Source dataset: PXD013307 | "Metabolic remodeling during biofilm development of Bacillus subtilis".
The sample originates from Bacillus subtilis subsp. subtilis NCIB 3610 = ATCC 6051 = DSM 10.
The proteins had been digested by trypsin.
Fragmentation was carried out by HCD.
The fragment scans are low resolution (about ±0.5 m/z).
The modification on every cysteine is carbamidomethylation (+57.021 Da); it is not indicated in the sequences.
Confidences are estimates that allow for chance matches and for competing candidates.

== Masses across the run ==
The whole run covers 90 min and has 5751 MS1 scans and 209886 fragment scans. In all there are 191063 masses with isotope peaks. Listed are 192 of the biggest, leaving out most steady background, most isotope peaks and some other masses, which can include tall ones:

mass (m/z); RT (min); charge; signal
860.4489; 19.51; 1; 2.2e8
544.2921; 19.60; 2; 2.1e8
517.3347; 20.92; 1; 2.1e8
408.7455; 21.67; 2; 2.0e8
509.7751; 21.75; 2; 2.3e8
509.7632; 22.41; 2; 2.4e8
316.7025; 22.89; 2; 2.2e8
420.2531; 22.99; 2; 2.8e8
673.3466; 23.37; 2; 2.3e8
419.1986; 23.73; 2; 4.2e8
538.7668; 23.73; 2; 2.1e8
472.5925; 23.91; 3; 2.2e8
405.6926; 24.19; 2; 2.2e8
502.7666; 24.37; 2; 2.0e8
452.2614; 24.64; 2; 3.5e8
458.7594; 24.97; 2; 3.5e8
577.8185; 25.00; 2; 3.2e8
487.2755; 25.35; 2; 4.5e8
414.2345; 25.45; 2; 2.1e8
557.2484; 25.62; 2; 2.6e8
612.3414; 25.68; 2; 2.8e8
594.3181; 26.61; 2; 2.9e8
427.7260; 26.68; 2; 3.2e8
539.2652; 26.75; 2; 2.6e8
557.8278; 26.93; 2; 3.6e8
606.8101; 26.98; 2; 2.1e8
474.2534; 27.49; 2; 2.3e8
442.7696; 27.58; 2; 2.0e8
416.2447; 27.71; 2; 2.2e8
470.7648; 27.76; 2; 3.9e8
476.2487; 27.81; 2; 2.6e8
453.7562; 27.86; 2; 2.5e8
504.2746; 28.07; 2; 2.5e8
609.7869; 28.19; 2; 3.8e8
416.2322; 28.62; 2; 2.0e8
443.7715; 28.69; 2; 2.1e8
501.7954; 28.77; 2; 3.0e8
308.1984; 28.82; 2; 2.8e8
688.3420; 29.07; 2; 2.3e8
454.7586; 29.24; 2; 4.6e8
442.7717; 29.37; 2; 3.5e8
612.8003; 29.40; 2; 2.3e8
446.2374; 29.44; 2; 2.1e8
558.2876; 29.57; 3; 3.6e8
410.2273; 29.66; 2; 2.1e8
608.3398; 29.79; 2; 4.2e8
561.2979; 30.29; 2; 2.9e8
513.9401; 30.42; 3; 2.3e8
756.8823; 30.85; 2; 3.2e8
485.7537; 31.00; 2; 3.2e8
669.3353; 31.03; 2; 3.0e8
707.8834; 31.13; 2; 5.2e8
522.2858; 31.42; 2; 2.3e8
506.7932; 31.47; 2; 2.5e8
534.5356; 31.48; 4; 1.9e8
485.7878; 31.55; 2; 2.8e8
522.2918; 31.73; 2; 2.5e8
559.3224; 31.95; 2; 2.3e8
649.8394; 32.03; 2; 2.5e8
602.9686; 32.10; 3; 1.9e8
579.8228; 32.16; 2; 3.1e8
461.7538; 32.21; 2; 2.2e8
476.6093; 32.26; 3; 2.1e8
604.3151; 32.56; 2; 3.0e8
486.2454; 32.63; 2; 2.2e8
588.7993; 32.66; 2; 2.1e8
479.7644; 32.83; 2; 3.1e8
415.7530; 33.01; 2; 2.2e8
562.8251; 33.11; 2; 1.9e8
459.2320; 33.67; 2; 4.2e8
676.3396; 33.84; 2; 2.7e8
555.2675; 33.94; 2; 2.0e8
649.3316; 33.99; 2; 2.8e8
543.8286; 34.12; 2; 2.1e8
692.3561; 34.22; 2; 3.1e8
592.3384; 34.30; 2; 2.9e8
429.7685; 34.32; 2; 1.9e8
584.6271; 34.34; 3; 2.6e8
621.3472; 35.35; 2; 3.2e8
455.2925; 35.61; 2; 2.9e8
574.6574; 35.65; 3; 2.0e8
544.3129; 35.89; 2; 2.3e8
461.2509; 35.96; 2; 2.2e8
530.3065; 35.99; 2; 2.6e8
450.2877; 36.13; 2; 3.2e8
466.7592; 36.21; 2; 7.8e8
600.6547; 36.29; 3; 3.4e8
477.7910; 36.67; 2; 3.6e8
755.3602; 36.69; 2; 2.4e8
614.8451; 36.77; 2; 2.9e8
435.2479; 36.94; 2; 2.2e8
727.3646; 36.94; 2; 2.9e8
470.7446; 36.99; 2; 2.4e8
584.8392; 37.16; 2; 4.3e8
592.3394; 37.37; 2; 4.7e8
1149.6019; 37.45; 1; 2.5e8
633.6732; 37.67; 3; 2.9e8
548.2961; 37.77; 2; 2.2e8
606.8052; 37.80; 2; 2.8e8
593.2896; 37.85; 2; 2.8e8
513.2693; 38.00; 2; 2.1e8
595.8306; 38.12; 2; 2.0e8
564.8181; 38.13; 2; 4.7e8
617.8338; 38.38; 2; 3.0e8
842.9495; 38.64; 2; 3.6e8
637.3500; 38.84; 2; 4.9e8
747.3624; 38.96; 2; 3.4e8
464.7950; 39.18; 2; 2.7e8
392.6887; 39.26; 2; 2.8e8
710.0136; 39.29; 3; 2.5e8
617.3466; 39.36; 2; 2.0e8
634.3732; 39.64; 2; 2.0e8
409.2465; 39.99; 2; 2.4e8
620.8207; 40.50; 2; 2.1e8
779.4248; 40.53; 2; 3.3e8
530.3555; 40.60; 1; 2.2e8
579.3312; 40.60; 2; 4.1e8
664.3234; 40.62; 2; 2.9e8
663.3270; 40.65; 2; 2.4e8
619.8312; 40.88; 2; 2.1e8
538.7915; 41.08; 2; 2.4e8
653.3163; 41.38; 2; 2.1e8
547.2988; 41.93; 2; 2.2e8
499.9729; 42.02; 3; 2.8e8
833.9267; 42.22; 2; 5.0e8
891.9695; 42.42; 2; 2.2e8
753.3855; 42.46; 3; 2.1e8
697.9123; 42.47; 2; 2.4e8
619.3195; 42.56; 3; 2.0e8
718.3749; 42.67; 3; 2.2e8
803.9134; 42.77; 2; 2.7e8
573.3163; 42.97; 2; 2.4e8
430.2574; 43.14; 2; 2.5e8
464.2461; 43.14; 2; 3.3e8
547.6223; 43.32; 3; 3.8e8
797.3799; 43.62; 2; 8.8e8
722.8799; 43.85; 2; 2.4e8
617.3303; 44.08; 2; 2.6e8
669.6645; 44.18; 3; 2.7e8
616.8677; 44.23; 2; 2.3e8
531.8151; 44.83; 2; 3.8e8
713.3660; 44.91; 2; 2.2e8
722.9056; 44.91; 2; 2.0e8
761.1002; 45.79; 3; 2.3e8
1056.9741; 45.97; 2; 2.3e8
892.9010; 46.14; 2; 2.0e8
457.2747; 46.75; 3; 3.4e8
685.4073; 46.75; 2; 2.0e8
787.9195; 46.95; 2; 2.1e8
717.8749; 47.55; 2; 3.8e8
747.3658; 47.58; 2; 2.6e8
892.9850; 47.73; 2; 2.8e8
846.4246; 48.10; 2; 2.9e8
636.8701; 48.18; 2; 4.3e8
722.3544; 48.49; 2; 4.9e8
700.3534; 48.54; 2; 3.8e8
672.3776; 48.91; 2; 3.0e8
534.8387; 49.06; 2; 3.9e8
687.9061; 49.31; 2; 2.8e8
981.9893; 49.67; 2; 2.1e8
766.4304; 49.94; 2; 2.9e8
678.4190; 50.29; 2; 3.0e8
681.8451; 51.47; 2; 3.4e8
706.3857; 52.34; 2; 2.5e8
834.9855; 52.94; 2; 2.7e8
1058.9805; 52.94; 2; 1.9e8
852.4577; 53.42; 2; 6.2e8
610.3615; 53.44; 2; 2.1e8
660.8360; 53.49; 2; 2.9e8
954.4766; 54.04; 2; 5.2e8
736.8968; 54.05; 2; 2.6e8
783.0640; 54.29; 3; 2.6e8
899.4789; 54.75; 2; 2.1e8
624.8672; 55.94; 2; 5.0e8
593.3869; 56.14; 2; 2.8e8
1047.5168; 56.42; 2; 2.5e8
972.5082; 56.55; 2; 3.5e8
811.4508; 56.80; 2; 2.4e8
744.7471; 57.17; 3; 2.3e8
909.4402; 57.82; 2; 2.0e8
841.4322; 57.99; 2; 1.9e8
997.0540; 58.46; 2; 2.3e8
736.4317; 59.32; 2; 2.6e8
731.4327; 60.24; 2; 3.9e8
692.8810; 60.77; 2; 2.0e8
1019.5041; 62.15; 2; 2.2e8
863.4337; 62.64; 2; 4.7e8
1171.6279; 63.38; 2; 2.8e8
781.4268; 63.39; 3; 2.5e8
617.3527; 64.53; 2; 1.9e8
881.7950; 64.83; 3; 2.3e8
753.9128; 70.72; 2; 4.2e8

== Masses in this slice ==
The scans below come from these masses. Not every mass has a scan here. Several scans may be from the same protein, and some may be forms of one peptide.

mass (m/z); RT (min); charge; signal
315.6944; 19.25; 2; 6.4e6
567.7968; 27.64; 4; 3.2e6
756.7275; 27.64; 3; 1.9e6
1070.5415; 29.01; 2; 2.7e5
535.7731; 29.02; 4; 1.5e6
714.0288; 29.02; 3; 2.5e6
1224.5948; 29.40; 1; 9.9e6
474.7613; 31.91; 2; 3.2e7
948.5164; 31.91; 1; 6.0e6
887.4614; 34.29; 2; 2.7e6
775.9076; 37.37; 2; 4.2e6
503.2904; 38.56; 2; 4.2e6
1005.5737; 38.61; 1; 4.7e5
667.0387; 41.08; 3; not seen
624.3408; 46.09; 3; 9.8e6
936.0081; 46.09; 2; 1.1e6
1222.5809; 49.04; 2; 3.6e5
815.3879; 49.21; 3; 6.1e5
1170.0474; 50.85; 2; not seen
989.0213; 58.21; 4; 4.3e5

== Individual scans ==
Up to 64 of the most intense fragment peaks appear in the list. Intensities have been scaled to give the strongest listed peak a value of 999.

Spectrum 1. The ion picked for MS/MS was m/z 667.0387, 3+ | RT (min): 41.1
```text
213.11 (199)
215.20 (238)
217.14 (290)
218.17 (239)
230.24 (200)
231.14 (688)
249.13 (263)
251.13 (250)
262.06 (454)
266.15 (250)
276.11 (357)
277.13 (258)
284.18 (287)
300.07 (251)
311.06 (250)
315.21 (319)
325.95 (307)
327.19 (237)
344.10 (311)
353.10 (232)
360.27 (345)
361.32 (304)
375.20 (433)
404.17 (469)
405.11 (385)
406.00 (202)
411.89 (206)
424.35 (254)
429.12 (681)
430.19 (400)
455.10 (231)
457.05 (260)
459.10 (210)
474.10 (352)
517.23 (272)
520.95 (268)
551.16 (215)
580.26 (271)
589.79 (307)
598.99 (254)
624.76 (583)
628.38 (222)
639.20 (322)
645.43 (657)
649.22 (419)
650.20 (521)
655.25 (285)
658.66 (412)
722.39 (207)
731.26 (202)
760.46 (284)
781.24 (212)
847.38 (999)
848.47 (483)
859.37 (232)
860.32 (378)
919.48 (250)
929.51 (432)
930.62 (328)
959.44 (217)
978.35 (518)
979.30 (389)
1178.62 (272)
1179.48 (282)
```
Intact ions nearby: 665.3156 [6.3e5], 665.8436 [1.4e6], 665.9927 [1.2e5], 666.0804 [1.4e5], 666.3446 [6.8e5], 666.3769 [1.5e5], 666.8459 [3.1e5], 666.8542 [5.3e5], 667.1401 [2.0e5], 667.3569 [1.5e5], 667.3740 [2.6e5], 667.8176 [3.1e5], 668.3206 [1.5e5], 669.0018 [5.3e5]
Peptide: KHLTEIVSLMSDQLTKR
Confidence: 99%
Annotated peaks:
* 249.13 = b2-NH3
* 266.15 = b2
* 404.17 = y3
* 424.35 = y7(2+)
* 455.10 = b8(2+)
* 517.23 = y4
* 589.79 = y10(2+)
* 628.38 = y5-NH3
* 639.20 = y11(2+)
* 645.43 = y5
* 722.39 = b6
* 760.46 = y6 or y13(2+)
* 847.38 = y7
* 848.47 = y7 M+1
* 978.35 = y8
* 979.30 = y8 M+1
* 1178.62 = y10

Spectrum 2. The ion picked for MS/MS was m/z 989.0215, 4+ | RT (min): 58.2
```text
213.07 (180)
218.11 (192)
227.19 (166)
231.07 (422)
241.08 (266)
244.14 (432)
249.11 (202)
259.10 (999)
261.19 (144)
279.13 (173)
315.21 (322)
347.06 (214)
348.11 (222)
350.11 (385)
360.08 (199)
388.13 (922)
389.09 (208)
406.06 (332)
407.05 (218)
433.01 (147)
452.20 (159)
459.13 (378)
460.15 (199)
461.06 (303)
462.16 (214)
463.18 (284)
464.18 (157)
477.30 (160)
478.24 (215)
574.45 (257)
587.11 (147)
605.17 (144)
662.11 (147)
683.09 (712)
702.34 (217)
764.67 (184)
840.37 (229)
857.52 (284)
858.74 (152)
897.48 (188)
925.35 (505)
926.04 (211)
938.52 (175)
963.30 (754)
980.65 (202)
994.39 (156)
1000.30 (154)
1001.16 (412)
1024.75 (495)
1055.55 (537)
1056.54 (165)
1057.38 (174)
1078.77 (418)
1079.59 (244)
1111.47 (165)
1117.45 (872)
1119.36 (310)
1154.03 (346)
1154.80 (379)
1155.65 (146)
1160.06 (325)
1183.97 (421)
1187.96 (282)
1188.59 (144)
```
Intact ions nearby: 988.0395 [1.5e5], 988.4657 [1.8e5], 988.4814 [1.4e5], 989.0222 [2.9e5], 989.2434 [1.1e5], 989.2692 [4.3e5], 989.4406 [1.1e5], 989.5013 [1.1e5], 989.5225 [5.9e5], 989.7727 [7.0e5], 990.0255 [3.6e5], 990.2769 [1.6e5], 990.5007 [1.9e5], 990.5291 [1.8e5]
Peptide: EEFAQDYALISLQAHTMYEGKYPLVSALSRPLIAK
Confidence: 99%
Annotated peaks:
* 218.11 = y2
* 231.07 = a2
* 241.08 = b2-H2O
* 259.10 = b2
* 388.13 = b3-H2O
* 389.09 = b3-H2O M+1
* 406.06 = b3
* 459.13 = b4-H2O
* 477.30 = b4
* 587.11 = b5-H2O
* 605.17 = b5
* 683.09 = y13(2+)
* 764.67 = y14(2+)
* 897.48 = y8
* 925.35 = y25(3+)
* 1055.55 = y10
* 1057.38 = b28(3+)
* 1078.77 = y29(3+)
* 1119.36 = y20(2+)
* 1154.80 = y11
* 1155.65 = y11 M+1
* 1187.96 = y21(2+)

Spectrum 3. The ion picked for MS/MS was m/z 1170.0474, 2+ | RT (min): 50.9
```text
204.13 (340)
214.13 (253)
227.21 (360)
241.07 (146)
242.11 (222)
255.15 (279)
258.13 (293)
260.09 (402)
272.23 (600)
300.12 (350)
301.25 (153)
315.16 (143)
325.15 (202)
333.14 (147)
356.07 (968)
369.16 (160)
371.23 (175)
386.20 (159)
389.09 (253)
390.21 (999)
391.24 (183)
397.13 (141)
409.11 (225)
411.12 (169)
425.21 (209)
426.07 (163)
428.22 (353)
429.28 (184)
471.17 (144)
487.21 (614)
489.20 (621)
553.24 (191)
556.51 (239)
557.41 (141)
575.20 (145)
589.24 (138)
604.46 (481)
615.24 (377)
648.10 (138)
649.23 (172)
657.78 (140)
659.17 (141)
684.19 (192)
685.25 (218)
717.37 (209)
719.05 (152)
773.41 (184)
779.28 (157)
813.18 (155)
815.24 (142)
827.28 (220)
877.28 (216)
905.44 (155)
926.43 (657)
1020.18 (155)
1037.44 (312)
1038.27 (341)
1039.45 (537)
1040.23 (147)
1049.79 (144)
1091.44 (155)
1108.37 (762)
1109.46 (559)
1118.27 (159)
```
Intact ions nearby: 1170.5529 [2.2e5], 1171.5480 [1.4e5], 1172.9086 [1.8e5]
Peptide: WLQEQGYNVIACCLDVGEGK
Confidence: 99%
Annotated peaks:
* 204.13 = y2
* 272.23 = a2
* 300.12 = b2
* 315.16 = y3-H2O
* 333.14 = y3
* 390.21 = y4
* 391.24 = y4 M+1
* 411.12 = b3-NH3
* 428.22 = b3
* 489.20 = y5
* 604.46 = y6
* 685.25 = b5
* 717.37 = y7
* 877.28 = y8 or a7
* 905.44 = b7
* 1037.44 = y9
* 1091.44 = y10-NH3
* 1108.37 = y10
* 1109.46 = y10 M+1

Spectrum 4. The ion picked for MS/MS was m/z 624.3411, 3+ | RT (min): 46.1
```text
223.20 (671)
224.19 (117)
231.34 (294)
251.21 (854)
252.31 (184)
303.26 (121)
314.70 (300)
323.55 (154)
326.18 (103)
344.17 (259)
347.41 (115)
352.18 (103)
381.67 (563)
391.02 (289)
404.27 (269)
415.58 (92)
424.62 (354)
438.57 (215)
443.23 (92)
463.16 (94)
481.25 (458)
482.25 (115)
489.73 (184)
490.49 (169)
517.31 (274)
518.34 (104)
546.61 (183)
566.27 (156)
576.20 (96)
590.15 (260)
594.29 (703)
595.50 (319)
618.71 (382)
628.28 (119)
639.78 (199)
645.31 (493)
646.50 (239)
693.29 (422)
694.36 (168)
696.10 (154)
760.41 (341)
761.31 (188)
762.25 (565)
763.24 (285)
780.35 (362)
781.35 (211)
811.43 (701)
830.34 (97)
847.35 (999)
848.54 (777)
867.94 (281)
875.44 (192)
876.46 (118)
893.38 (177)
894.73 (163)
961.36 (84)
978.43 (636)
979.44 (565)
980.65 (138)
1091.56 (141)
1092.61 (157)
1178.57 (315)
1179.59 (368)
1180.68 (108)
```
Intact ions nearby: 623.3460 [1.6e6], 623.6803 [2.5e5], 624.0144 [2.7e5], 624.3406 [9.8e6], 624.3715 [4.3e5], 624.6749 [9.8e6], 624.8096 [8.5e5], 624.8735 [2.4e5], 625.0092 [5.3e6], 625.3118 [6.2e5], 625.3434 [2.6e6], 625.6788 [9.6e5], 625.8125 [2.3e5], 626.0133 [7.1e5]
Against scan 1, this peptide measures about 128.09 Da lighter. Shared peaks include scan 1's y3, y4, y5, y7, y8 and y10. Shifted by that mass: scan 1's b6 to 594.29 (b5 here).
Peptide: HLTEIVSLMSDQLTKR
Confidence: 99%
Annotated peaks:
* 223.20 = a2
* 251.21 = b2
* 303.26 = y2
* 347.41 = b6(2+)
* 352.18 = b3
* 404.27 = y3
* 463.16 = b4-H2O
* 481.25 = b4
* 482.25 = b4 M+1
* 489.73 = y8(2+)
* 517.31 = y4
* 518.34 = y4 M+1
* 566.27 = a5 or b15(3+)
* 576.20 = b5-H2O
* 594.29 = b5
* 628.28 = y5-NH3
* 639.78 = y11(2+)
* 645.31 = y5
* 646.50 = y5 M+1
* 693.29 = b6
* 694.36 = b6 M+1
* 696.10 = y12(2+)
* 760.41 = y6
* 761.31 = y6 M+1
* 780.35 = b7
* 781.35 = b7 M+1
* 811.43 = y14(2+)
* 830.34 = y7-NH3
* 847.35 = y7
* 867.94 = y15(2+)
* 875.44 = b8-H2O
* 876.46 = b8-H2O M+1
* 893.38 = b8
* 978.43 = y8
* 1091.56 = y9
* 1178.57 = y10

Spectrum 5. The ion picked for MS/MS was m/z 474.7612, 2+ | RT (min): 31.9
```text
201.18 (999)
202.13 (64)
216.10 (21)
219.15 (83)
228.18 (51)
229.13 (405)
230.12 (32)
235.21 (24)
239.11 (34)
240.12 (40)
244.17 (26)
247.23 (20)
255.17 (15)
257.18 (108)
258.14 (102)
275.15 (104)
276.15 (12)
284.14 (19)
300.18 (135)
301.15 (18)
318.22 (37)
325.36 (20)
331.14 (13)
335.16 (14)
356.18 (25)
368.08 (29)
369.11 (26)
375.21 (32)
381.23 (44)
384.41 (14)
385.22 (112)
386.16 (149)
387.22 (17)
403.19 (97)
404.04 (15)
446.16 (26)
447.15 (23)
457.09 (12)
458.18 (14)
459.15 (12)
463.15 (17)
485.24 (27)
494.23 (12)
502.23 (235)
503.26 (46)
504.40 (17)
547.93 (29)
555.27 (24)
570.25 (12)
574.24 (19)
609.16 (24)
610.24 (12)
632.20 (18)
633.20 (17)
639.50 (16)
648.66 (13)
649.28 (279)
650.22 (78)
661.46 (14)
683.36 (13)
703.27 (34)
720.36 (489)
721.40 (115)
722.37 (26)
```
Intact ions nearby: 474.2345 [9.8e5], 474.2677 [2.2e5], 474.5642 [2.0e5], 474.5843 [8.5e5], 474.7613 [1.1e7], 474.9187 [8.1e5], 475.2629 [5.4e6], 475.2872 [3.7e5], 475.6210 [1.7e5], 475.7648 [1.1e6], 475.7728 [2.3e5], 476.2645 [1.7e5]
Peptide: DLAFVQQK
Confidence: 99%
Annotated peaks:
* 201.18 = a2
* 229.13 = b2
* 257.18 = y2-H2O
* 275.15 = y2
* 300.18 = b3
* 385.22 = y3-H2O
* 386.16 = y3-NH3
* 387.22 = y3-NH3 M+1
* 403.19 = y3
* 404.04 = y3 M+1
* 447.15 = b4
* 485.24 = y4-NH3
* 502.23 = y4
* 503.26 = y4 M+1
* 649.28 = y5
* 650.22 = y5 M+1
* 703.27 = y6-NH3
* 720.36 = y6
* 721.40 = y6 M+1

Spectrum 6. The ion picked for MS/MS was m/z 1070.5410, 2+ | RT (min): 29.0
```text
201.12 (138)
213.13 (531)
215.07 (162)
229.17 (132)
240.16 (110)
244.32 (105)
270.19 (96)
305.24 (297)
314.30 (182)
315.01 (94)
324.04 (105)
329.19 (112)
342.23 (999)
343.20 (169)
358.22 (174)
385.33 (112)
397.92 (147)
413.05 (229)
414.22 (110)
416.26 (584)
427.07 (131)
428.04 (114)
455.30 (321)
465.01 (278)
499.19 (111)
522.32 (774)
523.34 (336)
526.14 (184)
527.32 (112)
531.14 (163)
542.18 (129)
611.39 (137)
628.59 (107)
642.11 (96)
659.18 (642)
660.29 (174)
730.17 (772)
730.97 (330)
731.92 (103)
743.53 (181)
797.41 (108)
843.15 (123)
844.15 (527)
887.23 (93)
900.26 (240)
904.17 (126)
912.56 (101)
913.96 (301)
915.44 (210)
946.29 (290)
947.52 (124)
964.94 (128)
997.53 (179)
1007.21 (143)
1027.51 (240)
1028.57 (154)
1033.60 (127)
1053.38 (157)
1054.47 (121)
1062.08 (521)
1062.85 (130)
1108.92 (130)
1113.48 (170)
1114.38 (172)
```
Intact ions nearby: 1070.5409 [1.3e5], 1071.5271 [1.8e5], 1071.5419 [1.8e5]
Peptide: LVEIAEKEDAQAIAHGCTGK
Confidence: 99%
Annotated peaks:
* 213.13 = b2
* 305.24 = y3
* 314.30 = a3
* 324.04 = b3-H2O
* 342.23 = b3
* 455.30 = b4
* 465.01 = y4
* 522.32 = y5
* 523.34 = y5 M+1
* 526.14 = b5
* 659.18 = y6
* 660.29 = y6 M+1
* 730.17 = y7
* 730.97 = y7 M+1
* 743.53 = y14(2+)
* 912.56 = b8
* 1027.51 = b9
* 1028.57 = b9 M+1
* 1113.48 = y11

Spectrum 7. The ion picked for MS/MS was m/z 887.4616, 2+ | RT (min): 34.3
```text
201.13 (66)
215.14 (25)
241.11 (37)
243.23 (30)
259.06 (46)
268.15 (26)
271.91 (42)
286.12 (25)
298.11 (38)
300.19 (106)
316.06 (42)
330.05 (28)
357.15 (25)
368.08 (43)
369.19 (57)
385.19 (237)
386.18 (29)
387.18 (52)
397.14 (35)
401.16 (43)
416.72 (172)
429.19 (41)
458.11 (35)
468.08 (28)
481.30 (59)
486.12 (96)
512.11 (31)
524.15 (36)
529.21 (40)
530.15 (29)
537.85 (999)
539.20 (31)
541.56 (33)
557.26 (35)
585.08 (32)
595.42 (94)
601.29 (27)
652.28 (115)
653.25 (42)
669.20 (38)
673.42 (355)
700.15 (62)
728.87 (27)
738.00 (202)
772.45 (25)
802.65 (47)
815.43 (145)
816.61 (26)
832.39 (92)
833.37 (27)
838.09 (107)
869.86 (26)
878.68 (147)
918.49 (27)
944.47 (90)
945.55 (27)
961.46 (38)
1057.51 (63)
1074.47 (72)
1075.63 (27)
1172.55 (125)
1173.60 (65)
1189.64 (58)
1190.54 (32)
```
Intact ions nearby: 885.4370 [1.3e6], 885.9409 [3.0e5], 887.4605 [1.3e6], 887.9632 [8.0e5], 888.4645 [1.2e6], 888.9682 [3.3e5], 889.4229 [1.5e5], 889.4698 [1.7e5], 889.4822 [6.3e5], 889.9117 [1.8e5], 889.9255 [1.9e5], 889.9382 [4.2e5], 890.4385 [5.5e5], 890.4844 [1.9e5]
Peptide: VAEEGVDLEYGARPLR
Confidence: 99%
Annotated peaks:
* 300.19 = b3
* 368.08 = y3-NH3
* 385.19 = y3
* 386.18 = y3 M+1
* 401.16 = a4
* 429.19 = b4
* 458.11 = a5
* 468.08 = b5-H2O
* 486.12 = b5
* 524.15 = y4-NH3
* 537.85 = y9(2+)
* 557.26 = a6
* 585.08 = b6
* 595.42 = y10(2+) or y5-NH3
* 652.28 = y6-NH3
* 653.25 = y6-NH3 M+1
* 669.20 = y6
* 673.42 = y12(2+)
* 700.15 = b7
* 738.00 = y13(2+)
* 815.43 = y7-NH3
* 816.61 = y7-NH3 M+1
* 832.39 = y7
* 833.37 = y7 M+1
* 838.09 = y15(2+)
* 878.68 = precursor-H2O(2+)
* 944.47 = y8-NH3
* 945.55 = y8-NH3 M+1
* 961.46 = y8
* 1057.51 = y9-NH3
* 1074.47 = y9
* 1075.63 = y9 M+1
* 1172.55 = y10-NH3
* 1173.60 = y10-NH3 M+1
* 1189.64 = y10
* 1190.54 = y10 M+1

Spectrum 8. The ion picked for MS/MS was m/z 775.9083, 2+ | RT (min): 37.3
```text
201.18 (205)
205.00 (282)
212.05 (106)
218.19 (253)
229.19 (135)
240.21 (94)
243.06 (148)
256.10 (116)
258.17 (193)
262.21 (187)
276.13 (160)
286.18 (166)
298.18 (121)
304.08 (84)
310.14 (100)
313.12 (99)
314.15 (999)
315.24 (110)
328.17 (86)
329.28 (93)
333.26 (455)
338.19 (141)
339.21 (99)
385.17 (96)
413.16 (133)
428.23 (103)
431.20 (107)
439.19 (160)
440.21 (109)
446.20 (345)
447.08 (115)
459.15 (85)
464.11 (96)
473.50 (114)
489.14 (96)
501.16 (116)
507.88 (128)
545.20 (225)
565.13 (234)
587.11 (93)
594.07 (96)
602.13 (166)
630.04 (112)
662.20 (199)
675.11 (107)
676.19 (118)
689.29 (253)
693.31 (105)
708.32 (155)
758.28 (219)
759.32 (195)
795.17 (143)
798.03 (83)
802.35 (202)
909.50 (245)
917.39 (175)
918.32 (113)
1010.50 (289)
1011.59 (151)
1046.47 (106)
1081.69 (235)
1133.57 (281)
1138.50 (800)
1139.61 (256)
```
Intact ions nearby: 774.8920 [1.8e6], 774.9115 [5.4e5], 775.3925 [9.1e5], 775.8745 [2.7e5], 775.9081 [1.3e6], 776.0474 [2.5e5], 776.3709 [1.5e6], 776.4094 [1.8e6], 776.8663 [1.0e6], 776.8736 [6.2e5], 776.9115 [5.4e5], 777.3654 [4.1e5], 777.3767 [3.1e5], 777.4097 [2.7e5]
Peptide: ALEVGATNSYVIDAK
Confidence: 99%
Annotated peaks:
* 218.19 = y2
* 286.18 = a3
* 314.15 = b3
* 333.26 = y3
* 385.17 = a4
* 413.16 = b4
* 428.23 = y4-H2O
* 446.20 = y4
* 447.08 = y4 M+1
* 545.20 = y5
* 708.32 = y6
* 909.50 = y8
* 1010.50 = y9
* 1011.59 = y9 M+1
* 1081.69 = y10
* 1138.50 = y11
* 1139.61 = y11 M+1

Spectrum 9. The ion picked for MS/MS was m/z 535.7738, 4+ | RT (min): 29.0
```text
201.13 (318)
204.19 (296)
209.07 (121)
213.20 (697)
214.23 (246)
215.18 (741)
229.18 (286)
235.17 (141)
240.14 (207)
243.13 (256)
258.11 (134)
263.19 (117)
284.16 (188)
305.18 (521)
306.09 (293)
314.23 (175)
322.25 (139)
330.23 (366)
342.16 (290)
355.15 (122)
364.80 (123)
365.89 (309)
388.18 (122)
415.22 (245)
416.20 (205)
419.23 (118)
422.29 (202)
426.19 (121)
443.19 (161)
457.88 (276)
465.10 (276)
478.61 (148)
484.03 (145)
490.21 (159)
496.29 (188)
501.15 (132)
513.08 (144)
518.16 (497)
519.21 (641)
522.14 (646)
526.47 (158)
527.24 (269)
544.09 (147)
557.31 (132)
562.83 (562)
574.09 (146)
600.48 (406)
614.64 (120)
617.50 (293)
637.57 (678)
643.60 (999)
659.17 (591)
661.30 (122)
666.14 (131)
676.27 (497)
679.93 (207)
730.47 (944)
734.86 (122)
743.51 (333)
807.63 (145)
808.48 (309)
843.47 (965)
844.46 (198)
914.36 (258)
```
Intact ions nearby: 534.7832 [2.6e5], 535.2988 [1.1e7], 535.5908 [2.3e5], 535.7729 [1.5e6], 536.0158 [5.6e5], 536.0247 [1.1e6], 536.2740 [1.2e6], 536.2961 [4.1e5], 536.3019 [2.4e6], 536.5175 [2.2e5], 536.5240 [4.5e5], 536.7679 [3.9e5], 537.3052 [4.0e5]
The same neutral mass as scan 6, in a different charge state and at about the same time. Recurring here: that scan's b3, b5, y3, y4, y5, y6, y7 and y14(2+).
Peptide: LVEIAEKEDAQAIAHGCTGK
Confidence: 99%
Annotated peaks:
* 204.19 = y2
* 213.20 = b2
* 305.18 = y3
* 314.23 = a3
* 330.23 = y6(2+)
* 342.16 = b3
* 457.88 = y9(2+)
* 465.10 = y4
* 522.14 = y5
* 526.47 = b5
* 557.31 = y11(2+)
* 562.83 = y16(3+)
* 600.48 = y17(3+)
* 614.64 = y12(2+)
* 643.60 = y18(3+)
* 659.17 = y6
* 730.47 = y7
* 743.51 = y14(2+)
* 843.47 = y8 or y16(2+)
* 914.36 = y9

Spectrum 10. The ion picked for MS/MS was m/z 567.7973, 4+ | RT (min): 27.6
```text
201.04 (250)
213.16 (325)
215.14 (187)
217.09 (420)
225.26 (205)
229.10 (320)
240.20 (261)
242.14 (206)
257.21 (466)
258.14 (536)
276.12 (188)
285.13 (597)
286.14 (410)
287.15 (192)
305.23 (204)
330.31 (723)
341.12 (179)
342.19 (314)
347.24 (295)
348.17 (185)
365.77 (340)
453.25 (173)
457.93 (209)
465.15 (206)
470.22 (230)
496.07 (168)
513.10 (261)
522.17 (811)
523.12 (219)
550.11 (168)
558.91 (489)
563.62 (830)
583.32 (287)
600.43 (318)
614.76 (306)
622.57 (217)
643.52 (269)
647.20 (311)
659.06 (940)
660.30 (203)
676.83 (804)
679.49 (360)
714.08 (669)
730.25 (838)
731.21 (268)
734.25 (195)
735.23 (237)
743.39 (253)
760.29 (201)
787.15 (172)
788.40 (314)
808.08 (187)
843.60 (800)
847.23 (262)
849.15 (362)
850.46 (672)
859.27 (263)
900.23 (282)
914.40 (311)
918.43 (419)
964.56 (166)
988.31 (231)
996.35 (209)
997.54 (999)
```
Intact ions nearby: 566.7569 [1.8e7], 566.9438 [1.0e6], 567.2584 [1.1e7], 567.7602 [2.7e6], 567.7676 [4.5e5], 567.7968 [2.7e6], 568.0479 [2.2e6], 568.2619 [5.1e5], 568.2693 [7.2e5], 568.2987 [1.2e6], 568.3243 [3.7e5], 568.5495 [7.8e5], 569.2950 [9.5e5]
Compared with scan 6, the neutral mass is about 128.09 Da heavier. Shared peaks include that scan's y3, y4, y5, y6, y7 and y14(2+). Moved by the same mass: scan 6's b2 to 341.12 (b3 here), b3 to 470.22 (b4 here), b4 to 583.32 (b5 here).
Peptide: KLVEIAEKEDAQAIAHGCTGK
Confidence: 99%
Annotated peaks:
* 242.14 = b2
* 305.23 = y3
* 330.31 = y6(2+)
* 341.12 = b3
* 453.25 = b4-NH3 or y13(3+)
* 457.93 = y9(2+)
* 465.15 = y4
* 470.22 = b4
* 496.07 = y14(3+)
* 522.17 = y5
* 523.12 = y5 M+1
* 563.62 = precursor-H2O(4+)
* 583.32 = b5
* 600.43 = y17(3+)
* 614.76 = y12(2+)
* 643.52 = y18(3+)
* 659.06 = y6
* 679.49 = y13(2+)
* 730.25 = y7
* 731.21 = y7 M+1
* 743.39 = y14(2+)
* 808.08 = y15(2+)
* 843.60 = y16(2+) or y8
* 900.23 = y17(2+)
* 914.40 = y9
* 964.56 = y18(2+)

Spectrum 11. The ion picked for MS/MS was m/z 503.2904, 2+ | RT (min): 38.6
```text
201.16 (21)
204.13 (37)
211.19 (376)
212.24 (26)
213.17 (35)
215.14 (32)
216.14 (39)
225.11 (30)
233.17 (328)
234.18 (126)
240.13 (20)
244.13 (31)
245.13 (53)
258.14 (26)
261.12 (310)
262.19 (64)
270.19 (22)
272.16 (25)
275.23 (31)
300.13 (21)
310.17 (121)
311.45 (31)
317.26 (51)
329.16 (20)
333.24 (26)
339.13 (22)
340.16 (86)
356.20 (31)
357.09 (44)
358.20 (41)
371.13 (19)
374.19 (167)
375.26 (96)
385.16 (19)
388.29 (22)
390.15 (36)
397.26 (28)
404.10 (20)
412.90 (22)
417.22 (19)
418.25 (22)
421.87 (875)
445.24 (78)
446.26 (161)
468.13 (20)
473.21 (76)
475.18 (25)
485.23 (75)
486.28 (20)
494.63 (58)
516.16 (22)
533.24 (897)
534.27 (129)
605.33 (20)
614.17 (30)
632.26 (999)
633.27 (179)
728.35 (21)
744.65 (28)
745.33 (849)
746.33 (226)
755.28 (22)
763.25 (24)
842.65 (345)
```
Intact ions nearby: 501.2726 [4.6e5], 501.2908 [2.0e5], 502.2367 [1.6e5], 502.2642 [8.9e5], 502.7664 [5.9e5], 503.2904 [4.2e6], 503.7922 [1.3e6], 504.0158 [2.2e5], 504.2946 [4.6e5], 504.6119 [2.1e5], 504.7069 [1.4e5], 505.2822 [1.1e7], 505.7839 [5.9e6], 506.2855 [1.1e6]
Peptide: YPLVSALSR
Confidence: 99%
Annotated peaks:
* 233.17 = a2
* 245.13 = y2-NH3
* 261.12 = b2
* 262.19 = y2
* 356.20 = b3-H2O
* 374.19 = b3
* 375.26 = y3
* 421.87 = y8(2+)
* 445.24 = a4
* 446.26 = y4
* 473.21 = b4
* 533.24 = y5
* 534.27 = y5 M+1
* 632.26 = y6
* 633.27 = y6 M+1
* 745.33 = y7
* 746.33 = y7 M+1
* 842.65 = y8

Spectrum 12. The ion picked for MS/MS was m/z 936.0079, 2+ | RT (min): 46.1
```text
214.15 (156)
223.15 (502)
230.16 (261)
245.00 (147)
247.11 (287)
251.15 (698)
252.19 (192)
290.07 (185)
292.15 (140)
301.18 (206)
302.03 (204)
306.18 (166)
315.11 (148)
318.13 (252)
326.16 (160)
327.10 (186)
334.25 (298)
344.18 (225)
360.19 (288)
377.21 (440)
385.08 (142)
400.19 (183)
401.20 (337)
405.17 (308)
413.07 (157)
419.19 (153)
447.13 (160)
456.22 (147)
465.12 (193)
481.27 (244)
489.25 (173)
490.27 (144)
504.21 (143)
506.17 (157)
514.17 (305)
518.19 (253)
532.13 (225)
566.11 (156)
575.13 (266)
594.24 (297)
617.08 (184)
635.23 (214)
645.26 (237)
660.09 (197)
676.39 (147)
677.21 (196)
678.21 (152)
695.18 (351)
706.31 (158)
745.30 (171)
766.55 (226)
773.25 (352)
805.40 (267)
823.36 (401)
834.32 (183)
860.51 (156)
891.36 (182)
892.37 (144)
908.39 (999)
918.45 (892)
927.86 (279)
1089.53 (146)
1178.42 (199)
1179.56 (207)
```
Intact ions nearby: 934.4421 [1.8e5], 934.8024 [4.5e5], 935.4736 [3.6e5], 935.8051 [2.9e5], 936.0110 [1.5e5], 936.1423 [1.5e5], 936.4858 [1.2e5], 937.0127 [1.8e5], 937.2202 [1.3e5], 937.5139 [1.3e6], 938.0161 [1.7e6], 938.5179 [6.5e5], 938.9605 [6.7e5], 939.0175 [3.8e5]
Same neutral mass as scan 4, at another charge and at about the same time. Recurring here: scan 4's b2, b4, b5, y5 and y10.
Peptide: HLTEIVSLMSDQLTKR
Confidence: 90%
Annotated peaks:
* 223.15 = a2
* 251.15 = b2
* 334.25 = b3-H2O
* 481.27 = b4
* 594.24 = b5
* 645.26 = y5
* 1178.42 = y10

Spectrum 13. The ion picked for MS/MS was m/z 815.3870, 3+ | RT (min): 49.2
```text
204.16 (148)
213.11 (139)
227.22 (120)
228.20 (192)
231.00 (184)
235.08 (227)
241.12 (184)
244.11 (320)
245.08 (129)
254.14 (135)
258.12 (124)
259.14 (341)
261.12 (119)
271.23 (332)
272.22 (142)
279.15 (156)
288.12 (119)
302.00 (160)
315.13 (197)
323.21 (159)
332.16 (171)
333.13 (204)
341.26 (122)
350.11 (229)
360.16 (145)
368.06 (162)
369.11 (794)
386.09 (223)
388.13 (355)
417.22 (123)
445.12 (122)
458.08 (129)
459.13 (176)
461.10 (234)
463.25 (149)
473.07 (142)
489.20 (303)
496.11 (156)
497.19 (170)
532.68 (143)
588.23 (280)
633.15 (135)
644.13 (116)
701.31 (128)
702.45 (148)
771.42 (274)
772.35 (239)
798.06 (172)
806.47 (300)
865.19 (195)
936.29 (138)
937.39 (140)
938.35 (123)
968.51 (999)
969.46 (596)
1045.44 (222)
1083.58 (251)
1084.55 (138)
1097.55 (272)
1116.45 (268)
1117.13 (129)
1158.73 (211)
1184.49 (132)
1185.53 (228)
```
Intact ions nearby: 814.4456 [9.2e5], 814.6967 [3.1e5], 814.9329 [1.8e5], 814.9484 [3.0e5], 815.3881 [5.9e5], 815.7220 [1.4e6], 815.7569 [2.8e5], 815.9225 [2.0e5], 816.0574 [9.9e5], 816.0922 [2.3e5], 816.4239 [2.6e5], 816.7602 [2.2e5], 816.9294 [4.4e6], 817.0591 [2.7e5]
Peptide: EEFAQDYALISLQAHTMYEGK
Confidence: 90%
Annotated peaks:
* 204.16 = y2
* 231.00 = a2
* 241.12 = b2-H2O
* 259.14 = b2
* 315.13 = y3-H2O
* 333.13 = y3
* 388.13 = b3-H2O
* 459.13 = b4-H2O
* 496.11 = y4
* 588.23 = b5-NH3
* 633.15 = y11(2+)
* 865.19 = y7 or b7-H2O
* 936.29 = y8 or b8-H2O
* 937.39 = b8-NH3

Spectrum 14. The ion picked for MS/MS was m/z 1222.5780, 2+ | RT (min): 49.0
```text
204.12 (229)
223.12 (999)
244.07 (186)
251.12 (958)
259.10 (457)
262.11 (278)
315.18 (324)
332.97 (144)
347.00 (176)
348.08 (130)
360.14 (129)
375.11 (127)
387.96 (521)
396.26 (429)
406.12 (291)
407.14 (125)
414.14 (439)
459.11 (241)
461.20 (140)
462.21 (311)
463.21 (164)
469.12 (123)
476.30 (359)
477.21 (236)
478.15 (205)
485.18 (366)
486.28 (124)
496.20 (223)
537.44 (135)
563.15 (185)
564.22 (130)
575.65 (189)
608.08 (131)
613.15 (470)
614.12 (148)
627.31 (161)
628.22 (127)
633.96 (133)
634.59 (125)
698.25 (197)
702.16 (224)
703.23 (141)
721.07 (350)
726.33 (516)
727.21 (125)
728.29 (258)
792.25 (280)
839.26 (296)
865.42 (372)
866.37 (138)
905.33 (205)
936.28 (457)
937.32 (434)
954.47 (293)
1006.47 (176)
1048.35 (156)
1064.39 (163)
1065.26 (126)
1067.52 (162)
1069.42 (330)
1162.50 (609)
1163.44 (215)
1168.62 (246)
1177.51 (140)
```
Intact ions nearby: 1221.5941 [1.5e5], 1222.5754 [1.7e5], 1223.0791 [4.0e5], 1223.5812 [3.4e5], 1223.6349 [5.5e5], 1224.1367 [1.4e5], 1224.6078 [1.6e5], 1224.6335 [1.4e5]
The same neutral mass as scan 13, in a different charge state and at about the same time. Recurring here: that scan's b2, y2 and y4.
Peptide: EEFAQDYALISLQAHTMYEGK
Confidence: 99%
Annotated peaks:
* 204.12 = y2
* 259.10 = b2
* 315.18 = y3-H2O
* 406.12 = b3
* 459.11 = b4-H2O
* 477.21 = b4
* 496.20 = y4
* 627.31 = y5
* 702.16 = b6-H2O
* 728.29 = y6
* 865.42 = y7
* 936.28 = y8 or b8-H2O
* 954.47 = b8
* 1064.39 = y9
* 1065.26 = y9 M+1
* 1067.52 = b9
* 1162.50 = b10-H2O
* 1163.44 = b10-H2O M+1
* 1177.51 = y10

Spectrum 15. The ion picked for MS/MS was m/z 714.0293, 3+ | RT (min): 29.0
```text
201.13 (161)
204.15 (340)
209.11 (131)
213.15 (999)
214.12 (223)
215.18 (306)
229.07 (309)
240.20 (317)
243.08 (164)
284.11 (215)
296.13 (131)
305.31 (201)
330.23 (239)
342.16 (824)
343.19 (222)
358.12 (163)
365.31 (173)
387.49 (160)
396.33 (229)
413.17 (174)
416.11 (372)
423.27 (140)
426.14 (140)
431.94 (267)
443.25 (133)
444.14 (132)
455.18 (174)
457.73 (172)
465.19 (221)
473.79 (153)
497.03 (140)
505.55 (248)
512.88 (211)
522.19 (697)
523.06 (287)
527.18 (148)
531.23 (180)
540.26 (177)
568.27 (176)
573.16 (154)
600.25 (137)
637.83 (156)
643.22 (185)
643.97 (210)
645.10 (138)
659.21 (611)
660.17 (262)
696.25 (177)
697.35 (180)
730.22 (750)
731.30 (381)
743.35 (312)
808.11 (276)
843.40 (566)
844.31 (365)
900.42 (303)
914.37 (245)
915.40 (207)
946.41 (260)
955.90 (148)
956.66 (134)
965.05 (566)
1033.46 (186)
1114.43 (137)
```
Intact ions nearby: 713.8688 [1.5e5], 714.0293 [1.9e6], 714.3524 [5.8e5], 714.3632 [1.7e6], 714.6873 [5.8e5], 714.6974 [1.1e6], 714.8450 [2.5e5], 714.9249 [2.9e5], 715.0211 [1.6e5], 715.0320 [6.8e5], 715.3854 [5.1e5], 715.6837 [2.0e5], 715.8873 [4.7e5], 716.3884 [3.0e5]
The same neutral mass as scan 9, in a different charge state and at about the same time. Shared peaks include scan 9's y4, y5, y6, y6(2+), y7, y9, y9(2+) and y14(2+).
Peptide: LVEIAEKEDAQAIAHGCTGK
Confidence: 99%
Annotated peaks:
* 204.15 = y2
* 213.15 = b2
* 330.23 = y6(2+)
* 342.16 = b3
* 455.18 = b4
* 457.73 = y9(2+)
* 465.19 = y4
* 512.88 = y10-H2O(2+)
* 522.19 = y5
* 523.06 = y5 M+1
* 659.21 = y6
* 660.17 = y6 M+1
* 730.22 = y7
* 731.30 = y7 M+1
* 743.35 = y14(2+)
* 808.11 = y15(2+)
* 843.40 = y8
* 844.31 = y8 M+1
* 900.42 = y17(2+)
* 914.37 = y9

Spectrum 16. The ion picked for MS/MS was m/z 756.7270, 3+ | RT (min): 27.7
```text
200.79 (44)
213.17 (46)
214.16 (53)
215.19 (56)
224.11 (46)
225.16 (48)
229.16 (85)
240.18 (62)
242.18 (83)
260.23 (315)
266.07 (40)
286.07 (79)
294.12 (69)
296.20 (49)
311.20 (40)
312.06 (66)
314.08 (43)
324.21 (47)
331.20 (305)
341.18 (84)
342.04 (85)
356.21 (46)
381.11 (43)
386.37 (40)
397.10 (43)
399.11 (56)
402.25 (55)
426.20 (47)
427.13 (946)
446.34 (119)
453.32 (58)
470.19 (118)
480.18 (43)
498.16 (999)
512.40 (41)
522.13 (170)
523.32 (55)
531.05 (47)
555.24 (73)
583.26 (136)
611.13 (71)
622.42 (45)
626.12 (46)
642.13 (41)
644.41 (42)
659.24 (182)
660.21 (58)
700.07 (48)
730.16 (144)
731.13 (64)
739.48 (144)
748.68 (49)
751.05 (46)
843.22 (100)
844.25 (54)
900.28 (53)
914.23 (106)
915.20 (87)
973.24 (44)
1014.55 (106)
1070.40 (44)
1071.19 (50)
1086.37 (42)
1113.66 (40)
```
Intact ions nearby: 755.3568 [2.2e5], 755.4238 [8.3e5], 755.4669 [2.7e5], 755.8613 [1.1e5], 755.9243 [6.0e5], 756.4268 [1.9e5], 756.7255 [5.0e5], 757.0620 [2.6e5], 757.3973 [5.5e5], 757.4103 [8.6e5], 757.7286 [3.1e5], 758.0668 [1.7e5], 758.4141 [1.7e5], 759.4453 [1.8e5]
Same neutral mass as scan 10, at another charge and at about the same time. Shared peaks include that scan's b2, b3, b4, b5, y5, y6, y7 and y9.
Peptide: KLVEIAEKEDAQAIAHGCTGK
Confidence: 99%
Annotated peaks:
* 214.16 = a2
* 224.11 = b2-H2O
* 225.16 = b2-NH3
* 242.18 = b2
* 324.21 = b3-NH3
* 341.18 = b3
* 470.19 = b4
* 522.13 = y5
* 523.32 = y5 M+1
* 583.26 = b5
* 642.13 = y6-NH3
* 659.24 = y6
* 660.21 = y6 M+1
* 730.16 = y7
* 731.13 = y7 M+1
* 843.22 = y8 or y16(2+)
* 914.23 = y9
* 1070.40 = y20(2+)

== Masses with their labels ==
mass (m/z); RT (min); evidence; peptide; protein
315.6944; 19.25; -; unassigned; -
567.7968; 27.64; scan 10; KLVEIAEKEDAQAIAHGCTGK; argG
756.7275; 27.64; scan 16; KLVEIAEKEDAQAIAHGCTGK; argG
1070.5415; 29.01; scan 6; LVEIAEKEDAQAIAHGCTGK; argG
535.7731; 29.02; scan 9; LVEIAEKEDAQAIAHGCTGK; argG
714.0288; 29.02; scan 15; LVEIAEKEDAQAIAHGCTGK; argG
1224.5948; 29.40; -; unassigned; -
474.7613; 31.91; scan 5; DLAFVQQK; argG
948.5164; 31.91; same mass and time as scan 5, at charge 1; DLAFVQQK; argG
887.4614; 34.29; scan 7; VAEEGVDLEYGARPLR; clpC
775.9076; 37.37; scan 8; ALEVGATNSYVIDAK; argG
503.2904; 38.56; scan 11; YPLVSALSR; argG
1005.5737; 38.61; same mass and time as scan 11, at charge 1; YPLVSALSR; argG
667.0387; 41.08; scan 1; KHLTEIVSLMSDQLTKR; clpC
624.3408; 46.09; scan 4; HLTEIVSLMSDQLTKR; clpC
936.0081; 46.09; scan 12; HLTEIVSLMSDQLTKR; clpC
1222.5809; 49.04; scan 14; EEFAQDYALISLQAHTMYEGK; argG
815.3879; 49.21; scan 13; EEFAQDYALISLQAHTMYEGK; argG
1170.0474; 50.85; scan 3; WLQEQGYNVIACCLDVGEGK; argG
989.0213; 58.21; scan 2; EEFAQDYALISLQAHTMYEGKYPLVSALSRPLIAK; argG

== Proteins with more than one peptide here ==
- Scans 1, 4, 7 and 12: 3 peptides of Negative regulator of genetic competence ClpC/MecB (clpC, P37571). These scans cover residues 717-733 and 751-766 of its 810 residues.
- Scans 2, 3, 5, 6, 8, 9, 10, 11, 13, 14, 15 and 16: 8 peptides of Argininosuccinate synthase (argG, O34347). These scans cover residues 23-121 of its 403 residues.